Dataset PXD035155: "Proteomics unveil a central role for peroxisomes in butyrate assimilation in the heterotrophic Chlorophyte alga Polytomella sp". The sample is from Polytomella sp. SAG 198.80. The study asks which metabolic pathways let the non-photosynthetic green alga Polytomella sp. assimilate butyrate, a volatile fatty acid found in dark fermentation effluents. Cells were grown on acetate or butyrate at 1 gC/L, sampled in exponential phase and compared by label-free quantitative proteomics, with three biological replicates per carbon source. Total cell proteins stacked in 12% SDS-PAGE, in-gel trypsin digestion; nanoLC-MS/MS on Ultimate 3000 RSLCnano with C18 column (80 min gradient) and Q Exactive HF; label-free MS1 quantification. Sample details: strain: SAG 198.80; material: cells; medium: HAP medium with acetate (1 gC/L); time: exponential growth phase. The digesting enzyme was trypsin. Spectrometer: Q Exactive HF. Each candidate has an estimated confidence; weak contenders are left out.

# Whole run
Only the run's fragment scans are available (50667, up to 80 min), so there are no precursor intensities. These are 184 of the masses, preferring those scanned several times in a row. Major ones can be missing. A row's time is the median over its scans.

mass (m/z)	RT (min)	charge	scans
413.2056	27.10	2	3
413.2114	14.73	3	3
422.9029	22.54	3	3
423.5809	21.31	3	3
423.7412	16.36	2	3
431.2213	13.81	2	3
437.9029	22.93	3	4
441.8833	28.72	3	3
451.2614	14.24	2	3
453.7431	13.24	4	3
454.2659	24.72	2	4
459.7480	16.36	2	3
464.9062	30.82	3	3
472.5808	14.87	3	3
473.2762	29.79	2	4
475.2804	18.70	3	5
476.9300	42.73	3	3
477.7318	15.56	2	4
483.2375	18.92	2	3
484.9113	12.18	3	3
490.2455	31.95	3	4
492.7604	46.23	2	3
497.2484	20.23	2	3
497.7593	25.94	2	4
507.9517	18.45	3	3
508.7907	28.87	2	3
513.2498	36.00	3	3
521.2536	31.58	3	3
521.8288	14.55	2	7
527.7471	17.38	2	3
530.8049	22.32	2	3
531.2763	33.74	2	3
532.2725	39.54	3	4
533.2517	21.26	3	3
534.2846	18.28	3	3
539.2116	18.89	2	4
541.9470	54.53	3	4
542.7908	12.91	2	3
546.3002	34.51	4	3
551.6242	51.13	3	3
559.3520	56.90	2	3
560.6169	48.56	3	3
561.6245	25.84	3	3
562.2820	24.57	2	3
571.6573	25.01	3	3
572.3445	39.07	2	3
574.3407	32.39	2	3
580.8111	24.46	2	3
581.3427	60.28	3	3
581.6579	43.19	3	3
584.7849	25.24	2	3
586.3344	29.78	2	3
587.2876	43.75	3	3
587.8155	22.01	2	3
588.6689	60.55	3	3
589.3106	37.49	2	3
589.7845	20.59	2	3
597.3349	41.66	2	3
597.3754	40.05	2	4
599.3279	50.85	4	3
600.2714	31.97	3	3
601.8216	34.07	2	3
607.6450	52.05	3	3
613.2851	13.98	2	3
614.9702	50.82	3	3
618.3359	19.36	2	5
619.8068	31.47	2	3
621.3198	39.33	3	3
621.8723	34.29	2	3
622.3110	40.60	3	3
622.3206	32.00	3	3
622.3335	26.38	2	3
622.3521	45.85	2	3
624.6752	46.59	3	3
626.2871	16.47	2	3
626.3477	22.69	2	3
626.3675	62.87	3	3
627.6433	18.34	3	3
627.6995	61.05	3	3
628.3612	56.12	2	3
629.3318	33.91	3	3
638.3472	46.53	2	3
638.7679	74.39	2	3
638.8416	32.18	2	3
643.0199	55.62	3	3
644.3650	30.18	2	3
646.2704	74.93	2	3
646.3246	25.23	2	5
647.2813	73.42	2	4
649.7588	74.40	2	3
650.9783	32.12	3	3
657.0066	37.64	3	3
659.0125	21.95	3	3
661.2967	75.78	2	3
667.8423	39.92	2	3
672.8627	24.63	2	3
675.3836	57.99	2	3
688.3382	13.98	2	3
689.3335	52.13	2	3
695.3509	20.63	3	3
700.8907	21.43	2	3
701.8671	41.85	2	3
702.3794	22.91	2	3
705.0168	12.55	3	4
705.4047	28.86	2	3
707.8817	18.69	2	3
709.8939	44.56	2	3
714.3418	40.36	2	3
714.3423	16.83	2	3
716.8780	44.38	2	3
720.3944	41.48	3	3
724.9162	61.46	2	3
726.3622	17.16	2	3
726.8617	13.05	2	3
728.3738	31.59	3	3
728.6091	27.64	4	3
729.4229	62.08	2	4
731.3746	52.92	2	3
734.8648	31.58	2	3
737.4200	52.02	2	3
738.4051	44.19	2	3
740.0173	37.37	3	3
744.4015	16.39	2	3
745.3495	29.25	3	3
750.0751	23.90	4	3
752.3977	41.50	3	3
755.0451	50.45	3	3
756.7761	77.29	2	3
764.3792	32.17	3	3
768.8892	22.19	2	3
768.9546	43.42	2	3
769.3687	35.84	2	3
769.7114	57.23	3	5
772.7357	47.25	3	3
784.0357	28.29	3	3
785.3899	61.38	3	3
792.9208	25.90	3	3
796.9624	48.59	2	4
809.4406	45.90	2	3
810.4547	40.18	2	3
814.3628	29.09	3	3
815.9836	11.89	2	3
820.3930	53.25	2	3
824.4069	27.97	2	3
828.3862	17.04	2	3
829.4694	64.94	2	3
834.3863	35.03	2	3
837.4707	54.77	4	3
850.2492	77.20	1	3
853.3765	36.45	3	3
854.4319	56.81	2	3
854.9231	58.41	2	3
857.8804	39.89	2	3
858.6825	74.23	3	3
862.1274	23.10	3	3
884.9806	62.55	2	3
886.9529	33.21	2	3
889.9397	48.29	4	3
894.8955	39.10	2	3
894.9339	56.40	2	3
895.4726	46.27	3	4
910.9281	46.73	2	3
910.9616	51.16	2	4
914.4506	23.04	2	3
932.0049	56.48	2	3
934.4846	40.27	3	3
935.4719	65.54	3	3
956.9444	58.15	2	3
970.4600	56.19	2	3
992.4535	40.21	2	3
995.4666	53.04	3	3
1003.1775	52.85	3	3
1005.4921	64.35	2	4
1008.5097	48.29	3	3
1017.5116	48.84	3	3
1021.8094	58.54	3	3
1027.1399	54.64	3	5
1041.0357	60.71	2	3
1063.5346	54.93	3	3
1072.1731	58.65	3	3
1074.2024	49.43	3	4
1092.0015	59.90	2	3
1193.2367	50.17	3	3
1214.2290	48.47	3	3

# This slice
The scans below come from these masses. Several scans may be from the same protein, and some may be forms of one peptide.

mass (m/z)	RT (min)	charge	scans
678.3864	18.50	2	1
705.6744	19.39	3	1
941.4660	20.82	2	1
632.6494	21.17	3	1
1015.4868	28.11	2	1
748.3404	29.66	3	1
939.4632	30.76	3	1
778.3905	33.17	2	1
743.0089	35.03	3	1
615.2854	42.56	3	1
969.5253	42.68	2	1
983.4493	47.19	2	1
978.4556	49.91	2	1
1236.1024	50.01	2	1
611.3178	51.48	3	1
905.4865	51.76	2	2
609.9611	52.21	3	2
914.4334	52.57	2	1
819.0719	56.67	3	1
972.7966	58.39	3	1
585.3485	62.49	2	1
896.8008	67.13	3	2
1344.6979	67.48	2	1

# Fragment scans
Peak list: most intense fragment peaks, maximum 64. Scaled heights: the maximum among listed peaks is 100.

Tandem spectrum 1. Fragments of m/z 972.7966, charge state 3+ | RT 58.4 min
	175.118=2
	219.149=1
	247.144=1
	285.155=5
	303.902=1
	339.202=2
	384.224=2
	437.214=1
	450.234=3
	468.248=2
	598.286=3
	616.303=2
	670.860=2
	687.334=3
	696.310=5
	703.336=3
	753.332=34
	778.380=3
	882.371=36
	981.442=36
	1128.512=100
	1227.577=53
Candidate: QGVVTMEESKTAEDALVFVEGMQFDR [90%]
Ion assignments: 1128.51 y9, 1227.58 y10, 882.37 y7, 981.44 y8, 753.33 y6, 696.31 y5, 285.16 b3, 616.30 b6, 175.12 y1, 384.22 b4, 468.25 b5-NH3, 437.21 y3, 219.15 int(VF-CO), 247.14 int(VF)

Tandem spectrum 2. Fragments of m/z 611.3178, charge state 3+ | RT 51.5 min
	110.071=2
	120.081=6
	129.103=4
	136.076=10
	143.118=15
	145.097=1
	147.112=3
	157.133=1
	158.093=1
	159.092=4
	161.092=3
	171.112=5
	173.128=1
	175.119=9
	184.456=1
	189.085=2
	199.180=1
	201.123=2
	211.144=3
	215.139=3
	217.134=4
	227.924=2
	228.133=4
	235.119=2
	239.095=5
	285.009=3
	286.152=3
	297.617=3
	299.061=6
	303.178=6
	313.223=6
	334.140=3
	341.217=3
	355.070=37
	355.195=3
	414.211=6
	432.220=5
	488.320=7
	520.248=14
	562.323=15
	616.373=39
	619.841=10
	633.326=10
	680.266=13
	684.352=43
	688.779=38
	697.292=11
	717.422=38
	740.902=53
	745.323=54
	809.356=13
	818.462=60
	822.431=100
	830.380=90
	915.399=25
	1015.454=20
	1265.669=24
Candidate: TSYLEDIAVTTGATLVR + a sodium ion in place of a proton (+21.982 Da) (site open) [90%]
Ion assignments: 822.43 y15^2, 818.46 y8, 740.90 y14^2, 684.35 y13^2, 616.37 y6, 717.42 y7, 915.40 b8, 143.12 int(AV-CO), 619.84 y12^2, 136.08 Y immonium, 175.12 y1, 488.32 y4, 171.11 int(AV), 334.14 b3-H2O, 215.14 int(TL), 161.09 a2, 201.12 int(VT), 189.09 b2, 173.13 int(VT-CO), 158.09 y1-NH3

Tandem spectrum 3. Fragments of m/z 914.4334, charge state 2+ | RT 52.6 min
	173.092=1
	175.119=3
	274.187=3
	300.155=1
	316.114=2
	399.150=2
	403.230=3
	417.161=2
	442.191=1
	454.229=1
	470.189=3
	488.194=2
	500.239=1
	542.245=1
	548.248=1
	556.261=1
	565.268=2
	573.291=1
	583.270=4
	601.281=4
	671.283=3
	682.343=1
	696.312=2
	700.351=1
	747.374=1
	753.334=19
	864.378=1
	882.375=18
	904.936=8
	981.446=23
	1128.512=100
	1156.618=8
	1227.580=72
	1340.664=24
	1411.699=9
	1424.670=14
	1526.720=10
Against scan 1, the neutral mass is about 1088.52 Da lighter. Shared peaks include that scan's y1, y5, y6, y7, y8, y9 and y10.
Candidate: TAEDALVFVEGMQFDR [99%]
Ion assignments: 1128.51 y9, 1227.58 y10, 1340.66 y11, 981.45 y8, 753.33 y6, 882.38 y7, 1526.72 y13, 1411.70 y12, 583.27 b6-H2O, 601.28 b6, 470.19 b5-H2O, 175.12 y1, 488.19 b5, 417.16 b4, 565.27 y4, 316.11 int(AED), 399.15 b4-H2O, 696.31 y5, 548.25 y4-NH3, 300.16 int(DAL), 700.35 b7, 682.34 b7-H2O, 173.09 b2

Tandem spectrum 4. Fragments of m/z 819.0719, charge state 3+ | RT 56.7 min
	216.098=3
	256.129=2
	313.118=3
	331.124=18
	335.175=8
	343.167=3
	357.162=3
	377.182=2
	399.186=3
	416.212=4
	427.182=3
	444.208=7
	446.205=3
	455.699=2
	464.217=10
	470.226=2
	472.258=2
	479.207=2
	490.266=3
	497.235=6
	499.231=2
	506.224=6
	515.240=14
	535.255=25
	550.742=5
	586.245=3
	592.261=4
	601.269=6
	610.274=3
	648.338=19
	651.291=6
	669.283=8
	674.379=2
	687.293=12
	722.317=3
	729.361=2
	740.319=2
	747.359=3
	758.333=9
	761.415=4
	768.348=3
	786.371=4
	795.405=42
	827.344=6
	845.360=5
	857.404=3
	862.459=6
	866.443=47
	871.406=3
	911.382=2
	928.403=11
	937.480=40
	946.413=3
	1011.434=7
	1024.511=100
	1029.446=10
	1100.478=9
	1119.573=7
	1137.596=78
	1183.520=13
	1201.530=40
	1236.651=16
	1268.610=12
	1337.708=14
Candidate: TNDLAGDGTTTATVLSAAFIAEGMK [99%]
Ion assignments: 1024.51 y10, 1137.60 y11, 866.44 y8, 795.41 y7, 937.48 y9, 1201.53 b13-H2O, 535.26 y5, 648.34 y6, 331.12 b3, 515.24 b5, 1337.71 y13, 687.29 b7, 928.40 b10-H2O, 464.22 y4, 1029.45 b11-H2O, 1100.48 b12-H2O, 669.28 b7-H2O, 335.18 y3, 444.21 b4, 497.24 b5-H2O, 845.36 b9, 416.21 a4, 946.41 b10, 216.10 b2, 446.21 y4-H2O, 427.18 b4-NH3, 377.18 int(SAAF)

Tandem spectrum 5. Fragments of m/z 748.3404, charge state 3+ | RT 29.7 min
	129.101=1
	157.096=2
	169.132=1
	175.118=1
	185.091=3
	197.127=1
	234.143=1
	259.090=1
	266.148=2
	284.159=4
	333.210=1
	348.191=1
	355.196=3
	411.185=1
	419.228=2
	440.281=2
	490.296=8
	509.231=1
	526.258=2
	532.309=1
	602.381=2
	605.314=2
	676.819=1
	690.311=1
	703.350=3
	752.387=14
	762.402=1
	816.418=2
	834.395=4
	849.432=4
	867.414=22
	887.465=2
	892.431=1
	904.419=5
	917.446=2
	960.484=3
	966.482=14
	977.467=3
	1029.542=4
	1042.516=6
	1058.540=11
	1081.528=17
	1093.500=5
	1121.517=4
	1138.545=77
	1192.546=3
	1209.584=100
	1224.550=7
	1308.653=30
Candidate: EELGM[Oxidation]SLDKMDESC[Carbamidomethyl]LGVVSK [90%]
Ion assignments: 1224.55 y11, 1093.50 y10, 834.40 y15^2, 602.38 y6, 676.82 y12^2, 333.21 y3, 411.19 b4-H2O, 234.14 y2, 259.09 b2, 129.10 y1-H2O

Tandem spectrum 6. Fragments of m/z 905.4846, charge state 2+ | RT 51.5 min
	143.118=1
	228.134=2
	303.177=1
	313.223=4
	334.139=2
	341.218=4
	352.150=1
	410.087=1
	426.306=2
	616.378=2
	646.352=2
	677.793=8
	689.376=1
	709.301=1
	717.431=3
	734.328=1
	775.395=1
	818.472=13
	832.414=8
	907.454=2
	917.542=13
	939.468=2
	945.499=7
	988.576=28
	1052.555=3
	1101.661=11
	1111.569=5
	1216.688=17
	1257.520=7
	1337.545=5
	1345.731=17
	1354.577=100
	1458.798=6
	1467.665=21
Compared with scan 2, this peptide measures about 21.98 Da lighter. Shared peaks include scan 2's y6, y7 and y8.
Candidate: TSYLEDIAVTTGATLVR [99%]
Ion assignments: 988.58 y10, 1345.73 y13, 1216.69 y12, 917.54 y9, 818.47 y8, 1101.66 y11, 717.43 y7, 616.38 y6, 334.14 b3-H2O, 352.15 b3, 709.30 b6

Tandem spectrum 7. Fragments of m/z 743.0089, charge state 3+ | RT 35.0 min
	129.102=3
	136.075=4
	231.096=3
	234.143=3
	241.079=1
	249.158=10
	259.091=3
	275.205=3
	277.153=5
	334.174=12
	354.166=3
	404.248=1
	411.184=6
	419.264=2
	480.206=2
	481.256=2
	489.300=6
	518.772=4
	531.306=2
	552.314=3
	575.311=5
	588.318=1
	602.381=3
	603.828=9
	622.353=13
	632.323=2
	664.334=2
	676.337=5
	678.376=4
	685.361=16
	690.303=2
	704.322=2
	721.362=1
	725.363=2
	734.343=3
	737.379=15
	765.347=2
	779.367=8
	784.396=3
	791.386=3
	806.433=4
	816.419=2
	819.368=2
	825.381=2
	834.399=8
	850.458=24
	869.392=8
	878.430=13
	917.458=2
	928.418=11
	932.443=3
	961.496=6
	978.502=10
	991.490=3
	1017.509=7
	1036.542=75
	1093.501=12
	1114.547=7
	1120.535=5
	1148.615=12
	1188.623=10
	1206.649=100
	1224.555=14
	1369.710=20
Against scan 5, the neutral mass is about 15.99 Da lighter. The peaks in common include that scan's b2, y2, y6, y10, y11 and y15^2.
Candidate: EELGMSLDKMDESC[Carbamidomethyl]LGVVSK [99%]
Ion assignments: 1224.56 y11, 1093.50 y10, 928.42 y17^2, 978.50 y9, 834.40 y15^2, 411.18 b4-H2O, 489.30 y5, 734.34 y13^2, 231.10 a2, 129.10 y1-H2O, 259.09 b2, 354.17 b3-H2O, 602.38 y6, 234.14 y2, 825.38 y15-H2O^2, 241.08 b2-H2O

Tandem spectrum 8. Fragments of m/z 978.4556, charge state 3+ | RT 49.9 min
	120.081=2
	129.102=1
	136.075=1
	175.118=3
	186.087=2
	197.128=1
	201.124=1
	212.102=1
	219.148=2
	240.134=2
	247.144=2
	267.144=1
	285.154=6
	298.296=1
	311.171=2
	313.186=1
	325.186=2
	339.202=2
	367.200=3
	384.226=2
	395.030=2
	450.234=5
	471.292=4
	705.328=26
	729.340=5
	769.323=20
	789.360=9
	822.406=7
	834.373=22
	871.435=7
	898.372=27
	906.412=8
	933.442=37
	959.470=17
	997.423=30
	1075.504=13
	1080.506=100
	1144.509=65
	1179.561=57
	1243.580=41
Candidate: QGVVTMEESKTAEDALVFVEGM[Oxidation]QFDR selected as M+1 [90%]
Ion assignments: 1080.51 y9-CH4SO, 1144.51 y9, 1243.58 y10, 933.44 y8-CH4SO, 997.42 y8, 898.37 y7, 705.33 y6-CH4SO, 834.37 y7-CH4SO, 769.32 y6, 959.47 b18-H2O^2, 285.15 b3, 175.12 y1, 367.20 b4-NH3, 186.09 b2, 384.23 b4, 120.08 F immonium, 219.15 int(VF-CO), 247.14 int(VF), 201.12 int(VT), 267.14 b3-H2O

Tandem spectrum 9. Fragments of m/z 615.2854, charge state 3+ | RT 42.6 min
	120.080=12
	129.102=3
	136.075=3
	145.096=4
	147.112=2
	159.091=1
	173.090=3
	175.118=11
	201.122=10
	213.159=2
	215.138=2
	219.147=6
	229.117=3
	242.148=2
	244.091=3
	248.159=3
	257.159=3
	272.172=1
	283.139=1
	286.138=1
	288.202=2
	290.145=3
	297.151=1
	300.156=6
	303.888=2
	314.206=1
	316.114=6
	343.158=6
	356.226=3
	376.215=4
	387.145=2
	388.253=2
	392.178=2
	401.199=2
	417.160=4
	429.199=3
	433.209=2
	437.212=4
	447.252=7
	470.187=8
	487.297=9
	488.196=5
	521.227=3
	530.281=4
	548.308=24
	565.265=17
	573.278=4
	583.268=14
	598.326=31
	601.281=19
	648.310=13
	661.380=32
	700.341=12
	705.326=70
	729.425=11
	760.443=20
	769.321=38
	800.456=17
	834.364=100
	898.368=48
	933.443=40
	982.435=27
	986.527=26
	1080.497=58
Relative to scan 3, the neutral mass is about 15.98 Da heavier. The peaks in common include that scan's b2, b4, b5, b6, b7, y1 and y4. Shifted by that mass: scan 3's y6 to 769.32, y7 to 898.37.
Candidate: TAEDALVFVEGM[Oxidation]QFDR [99%]
Ion assignments: 834.36 y7-CH4SO, 705.33 y6-CH4SO, 898.37 y7, 933.44 y8-CH4SO, 769.32 y6, 601.28 b6, 565.27 y4, 583.27 b6-H2O, 648.31 y5-CH4SO, 120.08 F immonium, 700.34 b7, 175.12 y1, 470.19 b5-H2O, 316.11 int(AED), 300.16 int(DAL), 488.20 b5, 145.10 a2, 437.21 y3, 417.16 b4, 173.09 b2, 290.15 y2, 429.20 int(EDAL), 433.21 int(FVEG), 286.14 int(VEG), 283.14 y4^2
Another precursor seems to contribute: DIYEKFDAVVLTAGATK, 3+, precursor 614.32. Ions: 147.11 y1, 229.12 b2, 248.16 y2, 376.22 y4, 392.18 b3, 447.25 y5, 661.38 y7

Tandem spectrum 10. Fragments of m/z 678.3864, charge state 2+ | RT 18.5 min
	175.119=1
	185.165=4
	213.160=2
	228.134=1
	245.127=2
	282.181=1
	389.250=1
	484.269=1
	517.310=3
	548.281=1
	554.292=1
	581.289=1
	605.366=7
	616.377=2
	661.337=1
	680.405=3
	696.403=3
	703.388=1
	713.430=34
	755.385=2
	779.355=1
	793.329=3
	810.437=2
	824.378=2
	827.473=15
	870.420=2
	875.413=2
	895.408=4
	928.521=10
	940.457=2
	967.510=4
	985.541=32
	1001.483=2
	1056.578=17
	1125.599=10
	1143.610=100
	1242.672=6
Candidate: IVSAGTNPVQLTR [99%]
Ion assignments: 1143.61 y11, 713.43 y6, 985.54 y9, 1056.58 y10, 827.47 y7, 1125.60 y11-H2O, 928.52 y8, 1242.67 y12, 185.17 a2, 517.31 y4, 696.40 y6-NH3, 213.16 b2, 616.38 y5, 389.25 y3, 228.13 int(VQ), 484.27 y9-H2O^2, 282.18 b3-H2O, 175.12 y1

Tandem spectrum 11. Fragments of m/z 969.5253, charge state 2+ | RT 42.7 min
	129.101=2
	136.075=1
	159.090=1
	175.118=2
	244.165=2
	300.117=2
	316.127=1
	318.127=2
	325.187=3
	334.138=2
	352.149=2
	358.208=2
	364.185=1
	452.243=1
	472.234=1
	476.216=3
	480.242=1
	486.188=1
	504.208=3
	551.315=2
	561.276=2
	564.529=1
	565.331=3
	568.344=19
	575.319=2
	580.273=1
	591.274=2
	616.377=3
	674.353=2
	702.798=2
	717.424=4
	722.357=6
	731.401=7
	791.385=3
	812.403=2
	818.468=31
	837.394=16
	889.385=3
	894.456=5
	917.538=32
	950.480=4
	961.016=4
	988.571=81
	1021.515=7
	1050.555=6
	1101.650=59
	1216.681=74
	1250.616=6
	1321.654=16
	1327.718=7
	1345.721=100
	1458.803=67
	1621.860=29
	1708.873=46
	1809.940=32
Against scan 6, this peptide measures about 128.08 Da heavier. Shared peaks include scan 6's y6, y7, y8, y9, y10, y11, y12 and y13. Moved by the same mass: scan 6's b3 to 480.24 (b4 here), b6 to 837.39 (b7 here).
Candidate: KTSYLEDIAVTTGATLVR [99%]
Ion assignments: 1345.72 y13, 988.57 y10, 1216.68 y12, 1458.80 y14, 1101.65 y11, 917.54 y9, 1809.94 y17, 818.47 y8, 1621.86 y15, 837.39 b7, 1021.52 b9, 1327.72 y13-H2O, 722.36 b6, 950.48 b8, 961.02 prec-NH3^2, 717.42 y7, 616.38 y6, 175.12 y1, 575.32 b5-H2O, 352.15 int(TSY), 334.14 int(TSY-H2O), 480.24 b4, 364.19 int(SYL), 136.08 Y immonium
Another precursor seems to contribute: STEWIAAEGVYYPLNPK, 2+, precursor 969.48. Ions: 244.17 y2, 318.13 b3, 358.21 y3, 504.21 b4, 568.34 y5, 731.40 y6, 1050.56 y9

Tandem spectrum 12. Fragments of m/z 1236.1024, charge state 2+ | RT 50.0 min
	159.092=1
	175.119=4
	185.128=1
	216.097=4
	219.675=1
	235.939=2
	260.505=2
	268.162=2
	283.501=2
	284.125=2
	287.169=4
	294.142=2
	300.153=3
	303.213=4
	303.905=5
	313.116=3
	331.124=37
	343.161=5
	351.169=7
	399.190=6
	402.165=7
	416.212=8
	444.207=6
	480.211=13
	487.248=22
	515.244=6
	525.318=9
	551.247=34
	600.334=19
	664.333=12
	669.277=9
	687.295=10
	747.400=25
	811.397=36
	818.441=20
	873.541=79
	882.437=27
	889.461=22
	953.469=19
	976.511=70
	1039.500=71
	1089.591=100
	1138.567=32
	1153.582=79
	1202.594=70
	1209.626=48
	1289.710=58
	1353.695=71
Against scan 4, this peptide measures about 16.00 Da heavier. Shared peaks include that scan's b2, b3, b4, b5 and b7. Shifted by that mass: that scan's y3 to 351.17, y4 to 480.21, y5 to 551.25, y6 to 664.33, y7 to 811.40.
Candidate: TNDLAGDGTTTATVLSAAFIAEGM[Oxidation]K [99%]
Ion assignments: 1089.59 y11-CH4SO, 1153.58 y11, 1353.70 y13, 976.51 y10-CH4SO, 1289.71 y13-CH4SO, 331.12 b3, 811.40 y7, 551.25 y5, 882.44 y8, 747.40 y7-CH4SO, 487.25 a5, 818.44 y8-CH4SO, 953.47 y9, 600.33 y6-CH4SO, 480.21 y4, 664.33 y6, 687.30 b7, 669.28 b7-H2O, 416.21 a4, 351.17 y3, 515.24 b5, 444.21 b4, 343.16 int(NDL), 216.10 b2, 287.17 y3-CH4SO, 313.12 b3-H2O, 300.15 int(DLA)

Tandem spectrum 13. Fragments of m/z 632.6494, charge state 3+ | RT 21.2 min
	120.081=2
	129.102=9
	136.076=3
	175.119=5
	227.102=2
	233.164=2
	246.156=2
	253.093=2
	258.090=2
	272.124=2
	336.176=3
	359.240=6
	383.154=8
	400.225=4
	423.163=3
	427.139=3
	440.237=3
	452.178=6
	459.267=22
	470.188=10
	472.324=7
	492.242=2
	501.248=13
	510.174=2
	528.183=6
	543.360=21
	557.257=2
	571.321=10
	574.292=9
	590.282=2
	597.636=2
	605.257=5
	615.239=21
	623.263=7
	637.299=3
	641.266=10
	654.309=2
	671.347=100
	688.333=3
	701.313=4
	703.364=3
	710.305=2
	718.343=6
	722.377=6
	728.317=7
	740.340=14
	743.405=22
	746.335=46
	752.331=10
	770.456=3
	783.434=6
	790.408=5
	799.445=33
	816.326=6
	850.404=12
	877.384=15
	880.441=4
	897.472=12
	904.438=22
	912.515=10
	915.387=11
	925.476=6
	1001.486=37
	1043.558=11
Candidate: DHC[Propionamide]TLVGGGANQEAILAR [90%]
Ion assignments: 543.36 y5, 740.34 b6, 897.47 y8-NH3, 641.27 b5, 623.26 b5-H2O, 472.32 y4, 528.18 b4, 359.24 y3, 783.43 y7-NH3, 175.12 y1, 427.14 b3, 253.09 b2, 246.16 y2, 510.17 b4-H2O

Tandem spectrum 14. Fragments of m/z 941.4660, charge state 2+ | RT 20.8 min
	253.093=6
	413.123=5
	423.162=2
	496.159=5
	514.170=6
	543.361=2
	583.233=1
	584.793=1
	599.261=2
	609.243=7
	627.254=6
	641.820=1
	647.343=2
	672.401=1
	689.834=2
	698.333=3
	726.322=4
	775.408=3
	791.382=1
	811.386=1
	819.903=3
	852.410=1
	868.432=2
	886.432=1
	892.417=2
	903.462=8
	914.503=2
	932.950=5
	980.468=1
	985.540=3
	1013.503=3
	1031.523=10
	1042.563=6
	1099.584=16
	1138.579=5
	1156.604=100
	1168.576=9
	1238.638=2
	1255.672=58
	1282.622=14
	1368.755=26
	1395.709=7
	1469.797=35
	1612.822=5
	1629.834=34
Compared with scan 13, the neutral mass is about 14.01 Da lighter. Recurring here: scan 13's b2 and y5. Moved by the same mass: that scan's b3 to 413.12, b4 to 514.17, b5 to 627.25, b6 to 726.32.
Candidate: DHC[Carbamidomethyl]TLVGGGANQEAILAR [99%]
Ion assignments: 1156.60 y12, 1255.67 y13, 1469.80 y15, 1629.83 y16, 1368.76 y14, 1099.58 y11, 609.24 b5-H2O, 627.25 b5, 514.17 b4, 253.09 b2, 1042.56 y10, 413.12 b3, 932.95 prec-NH3^2, 496.16 b4-H2O, 726.32 b6, 985.54 y9, 599.26 a5, 1238.64 y13-NH3, 543.36 y5, 914.50 y8, 672.40 y6
Another precursor seems to contribute: MIGWLNHQQQSAATAAR, 2+, precursor 941.97. Ions: 647.34 y7, 775.41 y8, 903.46 y9, 980.47 b8, 1031.52 y10, 1168.58 y11, 1282.62 y12, 1395.71 y13

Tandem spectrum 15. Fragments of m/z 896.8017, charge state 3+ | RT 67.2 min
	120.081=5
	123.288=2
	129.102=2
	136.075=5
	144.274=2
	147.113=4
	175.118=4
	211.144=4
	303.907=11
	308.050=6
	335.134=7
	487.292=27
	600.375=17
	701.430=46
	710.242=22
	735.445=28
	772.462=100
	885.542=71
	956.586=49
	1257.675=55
Candidate: GNYPLLIM[Oxidation]AEDIEQEALATLVVNR [90%]
Ion assignments: 772.46 y7, 885.54 y8, 956.59 y9, 701.43 y6, 487.29 y4, 600.38 y5, 335.13 b3, 136.08 Y immonium, 211.14 int(PL), 175.12 y1

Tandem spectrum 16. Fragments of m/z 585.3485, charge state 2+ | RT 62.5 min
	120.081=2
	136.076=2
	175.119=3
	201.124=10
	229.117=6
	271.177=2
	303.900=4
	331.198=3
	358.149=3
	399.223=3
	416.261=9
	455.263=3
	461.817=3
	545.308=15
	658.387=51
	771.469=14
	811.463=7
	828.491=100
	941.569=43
Candidate: DIIGILEGAIR [99%]
Ion assignments: 828.49 y8, 658.39 y6, 941.57 y9, 545.31 y5, 771.47 y7, 201.12 a2, 416.26 y4, 811.46 b8, 229.12 b2, 399.22 b4, 175.12 y1, 271.18 y2-NH3

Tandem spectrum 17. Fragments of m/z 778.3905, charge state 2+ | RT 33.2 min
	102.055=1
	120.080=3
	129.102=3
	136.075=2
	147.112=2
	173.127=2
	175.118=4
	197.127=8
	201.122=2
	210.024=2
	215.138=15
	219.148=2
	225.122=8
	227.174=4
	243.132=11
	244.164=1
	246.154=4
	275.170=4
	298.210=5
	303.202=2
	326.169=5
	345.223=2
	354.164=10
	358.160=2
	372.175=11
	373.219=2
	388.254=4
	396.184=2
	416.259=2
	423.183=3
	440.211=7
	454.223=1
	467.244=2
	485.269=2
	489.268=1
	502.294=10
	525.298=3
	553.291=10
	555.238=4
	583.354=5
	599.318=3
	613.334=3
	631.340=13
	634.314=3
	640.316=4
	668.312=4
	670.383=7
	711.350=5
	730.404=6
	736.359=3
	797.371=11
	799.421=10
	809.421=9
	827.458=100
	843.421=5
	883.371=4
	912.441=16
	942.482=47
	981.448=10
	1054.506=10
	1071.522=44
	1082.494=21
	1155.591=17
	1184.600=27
Candidate: EIELEDPVENIGAK [99%]
Ion assignments: 827.46 y8, 942.48 y9, 1071.52 y10, 1184.60 y11, 215.14 a2, 631.34 y6, 243.13 b2, 372.18 b3, 502.29 y5, 553.29 int(PVENI), 354.16 b3-H2O, 197.13 int(PV), 225.12 b2-H2O, 440.21 int(PVEN), 730.40 y7, 326.17 int(PVE), 388.25 y4, 275.17 y3, 613.33 y6-H2O, 129.10 y1-H2O, 485.27 y5-NH3, 147.11 y1, 201.12 y2-NH3, 467.24 b4-H2O, 358.16 int(LED), 102.06 a1

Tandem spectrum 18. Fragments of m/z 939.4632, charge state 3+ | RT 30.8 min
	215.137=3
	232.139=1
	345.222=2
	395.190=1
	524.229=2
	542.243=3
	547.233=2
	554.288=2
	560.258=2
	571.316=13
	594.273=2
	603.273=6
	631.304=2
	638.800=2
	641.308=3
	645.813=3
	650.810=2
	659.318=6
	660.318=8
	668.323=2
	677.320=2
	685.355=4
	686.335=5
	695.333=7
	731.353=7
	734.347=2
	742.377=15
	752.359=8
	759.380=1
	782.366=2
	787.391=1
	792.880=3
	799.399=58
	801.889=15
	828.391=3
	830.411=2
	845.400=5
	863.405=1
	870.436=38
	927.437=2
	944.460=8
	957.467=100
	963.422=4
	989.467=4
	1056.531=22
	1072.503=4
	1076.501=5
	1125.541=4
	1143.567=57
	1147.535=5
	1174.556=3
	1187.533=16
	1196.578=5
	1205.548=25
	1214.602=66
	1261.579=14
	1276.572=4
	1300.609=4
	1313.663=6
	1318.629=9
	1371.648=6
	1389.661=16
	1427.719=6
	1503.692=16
Candidate: EISTEVKDSTDLANVASVSAGGNPEIGR [99%]
Ion assignments: 957.47 y10, 1214.60 y13, 799.40 y8, 1143.57 y12, 870.44 y9, 1205.55 b11, 1056.53 y11, 1187.53 b11-H2O, 1503.69 b14, 1389.66 b13, 801.89 b15^2, 742.38 y7, 571.32 y5, 1318.63 b12, 752.36 b14^2, 695.33 b13^2, 1427.72 y15, 603.27 b11^2, 659.32 b6, 1371.65 b13-H2O, 1313.66 y14, 1196.58 y13-H2O, 686.34 b13-H2O^2, 685.36 y6, 1072.50 b10-H2O, 1125.54 y12-H2O, 1300.61 b12-H2O, 989.47 b9, 542.24 b5-H2O, 641.31 b6-H2O, 792.88 b15-H2O^2, 828.39 b16-H2O^2, 215.14 a2, 560.26 b5, 650.81 b12-H2O^2, 554.29 y5-NH3, 345.22 y3, 594.27 b11-H2O^2, 782.37 y8-NH3, 668.32 y6-NH3, 232.14 y2

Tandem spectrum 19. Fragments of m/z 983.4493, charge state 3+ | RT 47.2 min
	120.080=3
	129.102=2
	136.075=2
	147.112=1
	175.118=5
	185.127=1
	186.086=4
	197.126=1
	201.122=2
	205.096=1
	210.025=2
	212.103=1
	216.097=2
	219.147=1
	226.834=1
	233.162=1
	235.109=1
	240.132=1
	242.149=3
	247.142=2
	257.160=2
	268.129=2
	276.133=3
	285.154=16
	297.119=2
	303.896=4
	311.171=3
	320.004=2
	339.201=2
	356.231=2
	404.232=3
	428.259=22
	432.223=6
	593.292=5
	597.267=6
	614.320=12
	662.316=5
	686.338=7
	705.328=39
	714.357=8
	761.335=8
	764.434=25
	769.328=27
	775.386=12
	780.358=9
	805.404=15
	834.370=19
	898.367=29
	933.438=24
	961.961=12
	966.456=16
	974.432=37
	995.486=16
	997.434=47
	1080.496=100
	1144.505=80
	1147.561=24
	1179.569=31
Compared with scan 9, this peptide measures about 1104.49 Da heavier. Shared peaks include that scan's y1, y6 and y7.
Candidate: QGVVTM[Oxidation]EESKTAEDALVFVEGM[Oxidation]QFDR [90%]
Ion assignments: 1144.51 y9, 997.43 y8, 705.33 y6-CH4SO, 1179.57 y10-CH4SO, 898.37 y7, 769.33 y6, 933.44 y8-CH4SO, 834.37 y7-CH4SO, 285.15 b3, 714.36 y12^2, 175.12 y1, 186.09 b2, 120.08 F immonium, 257.16 a3, 268.13 b3-NH3

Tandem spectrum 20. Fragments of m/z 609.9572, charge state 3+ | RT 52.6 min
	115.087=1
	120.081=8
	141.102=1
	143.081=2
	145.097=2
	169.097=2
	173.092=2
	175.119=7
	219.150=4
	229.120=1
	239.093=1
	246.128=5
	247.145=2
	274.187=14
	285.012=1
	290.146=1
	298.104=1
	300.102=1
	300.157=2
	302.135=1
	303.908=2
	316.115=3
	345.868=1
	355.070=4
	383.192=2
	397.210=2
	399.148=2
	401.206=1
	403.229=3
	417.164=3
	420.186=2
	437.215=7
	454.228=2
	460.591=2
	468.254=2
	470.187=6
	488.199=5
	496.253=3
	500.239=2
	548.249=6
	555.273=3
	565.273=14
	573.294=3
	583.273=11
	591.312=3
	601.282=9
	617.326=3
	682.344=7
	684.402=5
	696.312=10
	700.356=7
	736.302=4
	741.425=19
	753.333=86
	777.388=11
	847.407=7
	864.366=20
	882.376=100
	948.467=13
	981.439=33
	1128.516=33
Same neutral mass as scan 3, in a different charge state and at about the same time. Recurring here: scan 3's b7, y1, y4, y5, y6, y7, y8 and y9.
Candidate: TAEDALVFVEGMQFDR [99%]
Ion assignments: 882.38 y7, 753.33 y6, 981.44 y8, 1128.52 y9, 864.37 y7-H2O, 565.27 y4, 583.27 b6-H2O, 696.31 y5, 601.28 b6, 120.08 F immonium, 437.22 y3, 175.12 y1, 700.36 b7, 682.34 b7-H2O, 548.25 y4-NH3, 470.19 b5-H2O, 488.20 b5, 736.30 y6-NH3, 219.15 int(VF-CO), 316.12 int(AED), 417.16 b4, 300.16 int(DAL), 420.19 y3-NH3, 399.15 b4-H2O, 145.10 a2, 247.15 int(VF), 173.09 b2, 290.15 y2, 229.12 int(VE), 302.14 b3, 298.10 int(AED-H2O)

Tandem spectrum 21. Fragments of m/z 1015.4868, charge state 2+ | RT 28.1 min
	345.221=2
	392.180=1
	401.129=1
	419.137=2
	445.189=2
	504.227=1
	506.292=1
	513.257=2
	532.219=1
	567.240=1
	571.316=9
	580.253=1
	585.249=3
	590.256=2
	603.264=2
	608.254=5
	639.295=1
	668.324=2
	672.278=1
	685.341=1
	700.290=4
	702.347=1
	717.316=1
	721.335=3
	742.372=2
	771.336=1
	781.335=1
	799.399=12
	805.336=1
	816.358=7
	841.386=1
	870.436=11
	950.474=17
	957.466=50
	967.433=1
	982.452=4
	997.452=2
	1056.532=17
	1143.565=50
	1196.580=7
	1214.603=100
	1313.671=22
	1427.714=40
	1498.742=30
Compared with scan 18, this peptide measures about 786.41 Da lighter. The peaks in common include scan 18's y8, y9, y10, y11, y12, y13, y14 and y15. Moved by the same mass: that scan's b11 to 419.14 (b4 here), b12 to 532.22 (b5 here), b13 to 603.26 (b6 here).
Candidate: DSTDLANVASVSAGGNPEIGR [99%]
Ion assignments: 1214.60 y13, 957.47 y10, 1143.57 y12, 1427.71 y15, 1498.74 y16, 1313.67 y14, 1056.53 y11, 799.40 y8, 870.44 y9, 571.32 y5, 816.36 b8, 1196.58 y13-H2O, 585.25 b6-H2O, 419.14 b4, 742.37 y7, 603.26 b6, 345.22 y3, 668.32 y6-NH3, 532.22 b5, 401.13 b4-H2O, 504.23 a5

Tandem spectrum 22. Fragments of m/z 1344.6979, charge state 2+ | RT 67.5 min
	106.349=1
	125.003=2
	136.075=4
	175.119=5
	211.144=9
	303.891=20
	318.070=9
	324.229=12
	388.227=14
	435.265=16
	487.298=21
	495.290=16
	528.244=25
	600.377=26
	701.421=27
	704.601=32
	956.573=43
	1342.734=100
The same neutral mass as scan 15, in a different charge state and at about the same time. The peaks in common include that scan's y1, y4, y5, y6 and y9.
Candidate: GNYPLLIM[Oxidation]AEDIEQEALATLVVNR [90%]
Ion assignments: 1342.73 y12, 956.57 y9, 701.42 y6, 600.38 y5, 528.24 b5-NH3, 487.30 y4, 388.23 y3, 324.23 int(PLL), 211.14 int(PL), 175.12 y1, 136.08 Y immonium

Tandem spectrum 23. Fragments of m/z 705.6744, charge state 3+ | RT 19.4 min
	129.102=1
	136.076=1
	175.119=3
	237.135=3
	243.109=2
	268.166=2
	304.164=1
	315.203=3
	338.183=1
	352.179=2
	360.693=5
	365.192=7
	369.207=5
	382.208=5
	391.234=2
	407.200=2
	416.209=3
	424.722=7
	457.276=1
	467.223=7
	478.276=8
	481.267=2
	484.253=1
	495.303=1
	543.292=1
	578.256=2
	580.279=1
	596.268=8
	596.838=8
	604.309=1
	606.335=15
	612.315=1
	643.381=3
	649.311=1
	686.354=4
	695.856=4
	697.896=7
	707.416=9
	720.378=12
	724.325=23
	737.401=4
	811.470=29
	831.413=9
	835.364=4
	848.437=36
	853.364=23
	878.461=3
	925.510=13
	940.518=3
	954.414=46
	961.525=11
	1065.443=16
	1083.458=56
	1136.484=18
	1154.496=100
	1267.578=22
Candidate: VHQIQNQLAETEQEYER [99%]
Ion assignments: 1154.50 y9, 1083.46 y8, 954.41 y7, 848.44 b7, 724.33 y5, 853.36 y6, 1267.58 y10, 1136.48 y9-H2O, 1065.44 y8-H2O, 606.34 b5, 720.38 b6, 961.53 b8, 831.41 b7-NH3, 478.28 b4, 596.27 y4, 365.19 b3, 467.22 y3, 424.72 b7^2, 360.69 b6^2, 835.36 y6-H2O, 416.21 b7-NH3^2, 237.14 b2, 175.12 y1, 352.18 b6-NH3^2, 578.26 y4-H2O, 243.11 int(QN), 481.27 b8^2, 136.08 Y immonium, 484.25 int(QIQN), 304.16 y2

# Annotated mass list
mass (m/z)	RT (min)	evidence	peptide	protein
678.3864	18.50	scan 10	IVSAGTNPVQLTR	Uncharacterized protein (A0A7S0VJG3)
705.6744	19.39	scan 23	VHQIQNQLAETEQEYER	Uncharacterized protein (A0A7S0VJG3)
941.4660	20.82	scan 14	DHC[Carbamidomethyl]TLVGGGANQEAILAR	Uncharacterized protein (A0A7S0VJG3)
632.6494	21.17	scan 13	DHC[Propionamide]TLVGGGANQEAILAR	Uncharacterized protein (A0A7S0VJG3)
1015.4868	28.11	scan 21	DSTDLANVASVSAGGNPEIGR	Uncharacterized protein (A0A7S0VJG3)
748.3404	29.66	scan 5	EELGM[Oxidation]SLDKMDESC[Carbamidomethyl]LGVVSK	Uncharacterized protein (A0A7S0VJG3)
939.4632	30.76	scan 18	EISTEVKDSTDLANVASVSAGGNPEIGR	Uncharacterized protein (A0A7S0VJG3)
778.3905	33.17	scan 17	EIELEDPVENIGAK	Uncharacterized protein (A0A7S0VJG3)
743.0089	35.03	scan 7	EELGMSLDKMDESC[Carbamidomethyl]LGVVSK	Uncharacterized protein (A0A7S0VJG3)
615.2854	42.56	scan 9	TAEDALVFVEGM[Oxidation]QFDR	Uncharacterized protein (A0A7S0VJG3)
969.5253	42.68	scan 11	KTSYLEDIAVTTGATLVR	Uncharacterized protein (A0A7S0VJG3)
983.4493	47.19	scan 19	QGVVTM[Oxidation]EESKTAEDALVFVEGM[Oxidation]QFDR	Uncharacterized protein (A0A7S0VJG3)
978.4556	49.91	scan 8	QGVVTMEESKTAEDALVFVEGM[Oxidation]QFDR selected as M+1	Uncharacterized protein (A0A7S0VJG3)
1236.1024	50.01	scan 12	TNDLAGDGTTTATVLSAAFIAEGM[Oxidation]K	Uncharacterized protein (A0A7S0VJG3)
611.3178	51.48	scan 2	TSYLEDIAVTTGATLVR plus a sodium ion in place of a proton (+21.982 Da), site not determined	Uncharacterized protein (A0A7S0VJG3)
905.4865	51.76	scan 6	TSYLEDIAVTTGATLVR	Uncharacterized protein (A0A7S0VJG3)
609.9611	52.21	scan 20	TAEDALVFVEGMQFDR	Uncharacterized protein (A0A7S0VJG3)
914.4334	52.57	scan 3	TAEDALVFVEGMQFDR	Uncharacterized protein (A0A7S0VJG3)
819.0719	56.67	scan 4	TNDLAGDGTTTATVLSAAFIAEGMK	Uncharacterized protein (A0A7S0VJG3)
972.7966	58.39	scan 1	QGVVTMEESKTAEDALVFVEGMQFDR	Uncharacterized protein (A0A7S0VJG3)
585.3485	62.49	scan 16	DIIGILEGAIR	Uncharacterized protein (A0A7S0VJG3)
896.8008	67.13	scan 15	GNYPLLIM[Oxidation]AEDIEQEALATLVVNR	Uncharacterized protein (A0A7S0VJG3)
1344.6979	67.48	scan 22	GNYPLLIM[Oxidation]AEDIEQEALATLVVNR	Uncharacterized protein (A0A7S0VJG3)

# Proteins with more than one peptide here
- Scans 1, 2, 3, 4, 5, 6, 7, 8, 9, 10, 11, 12, 13, 14, 15, 16, 17, 18, 19, 20, 21, 22 and 23: 14 peptides of Uncharacterized protein (PPAR00522_LOCUS17685, A0A7S0VJG3, Polytomella parva). These scans cover residues 94-107, 116-153, 168-195, 207-232, 267-301, 320-357 and 363-397 of its 585 residues.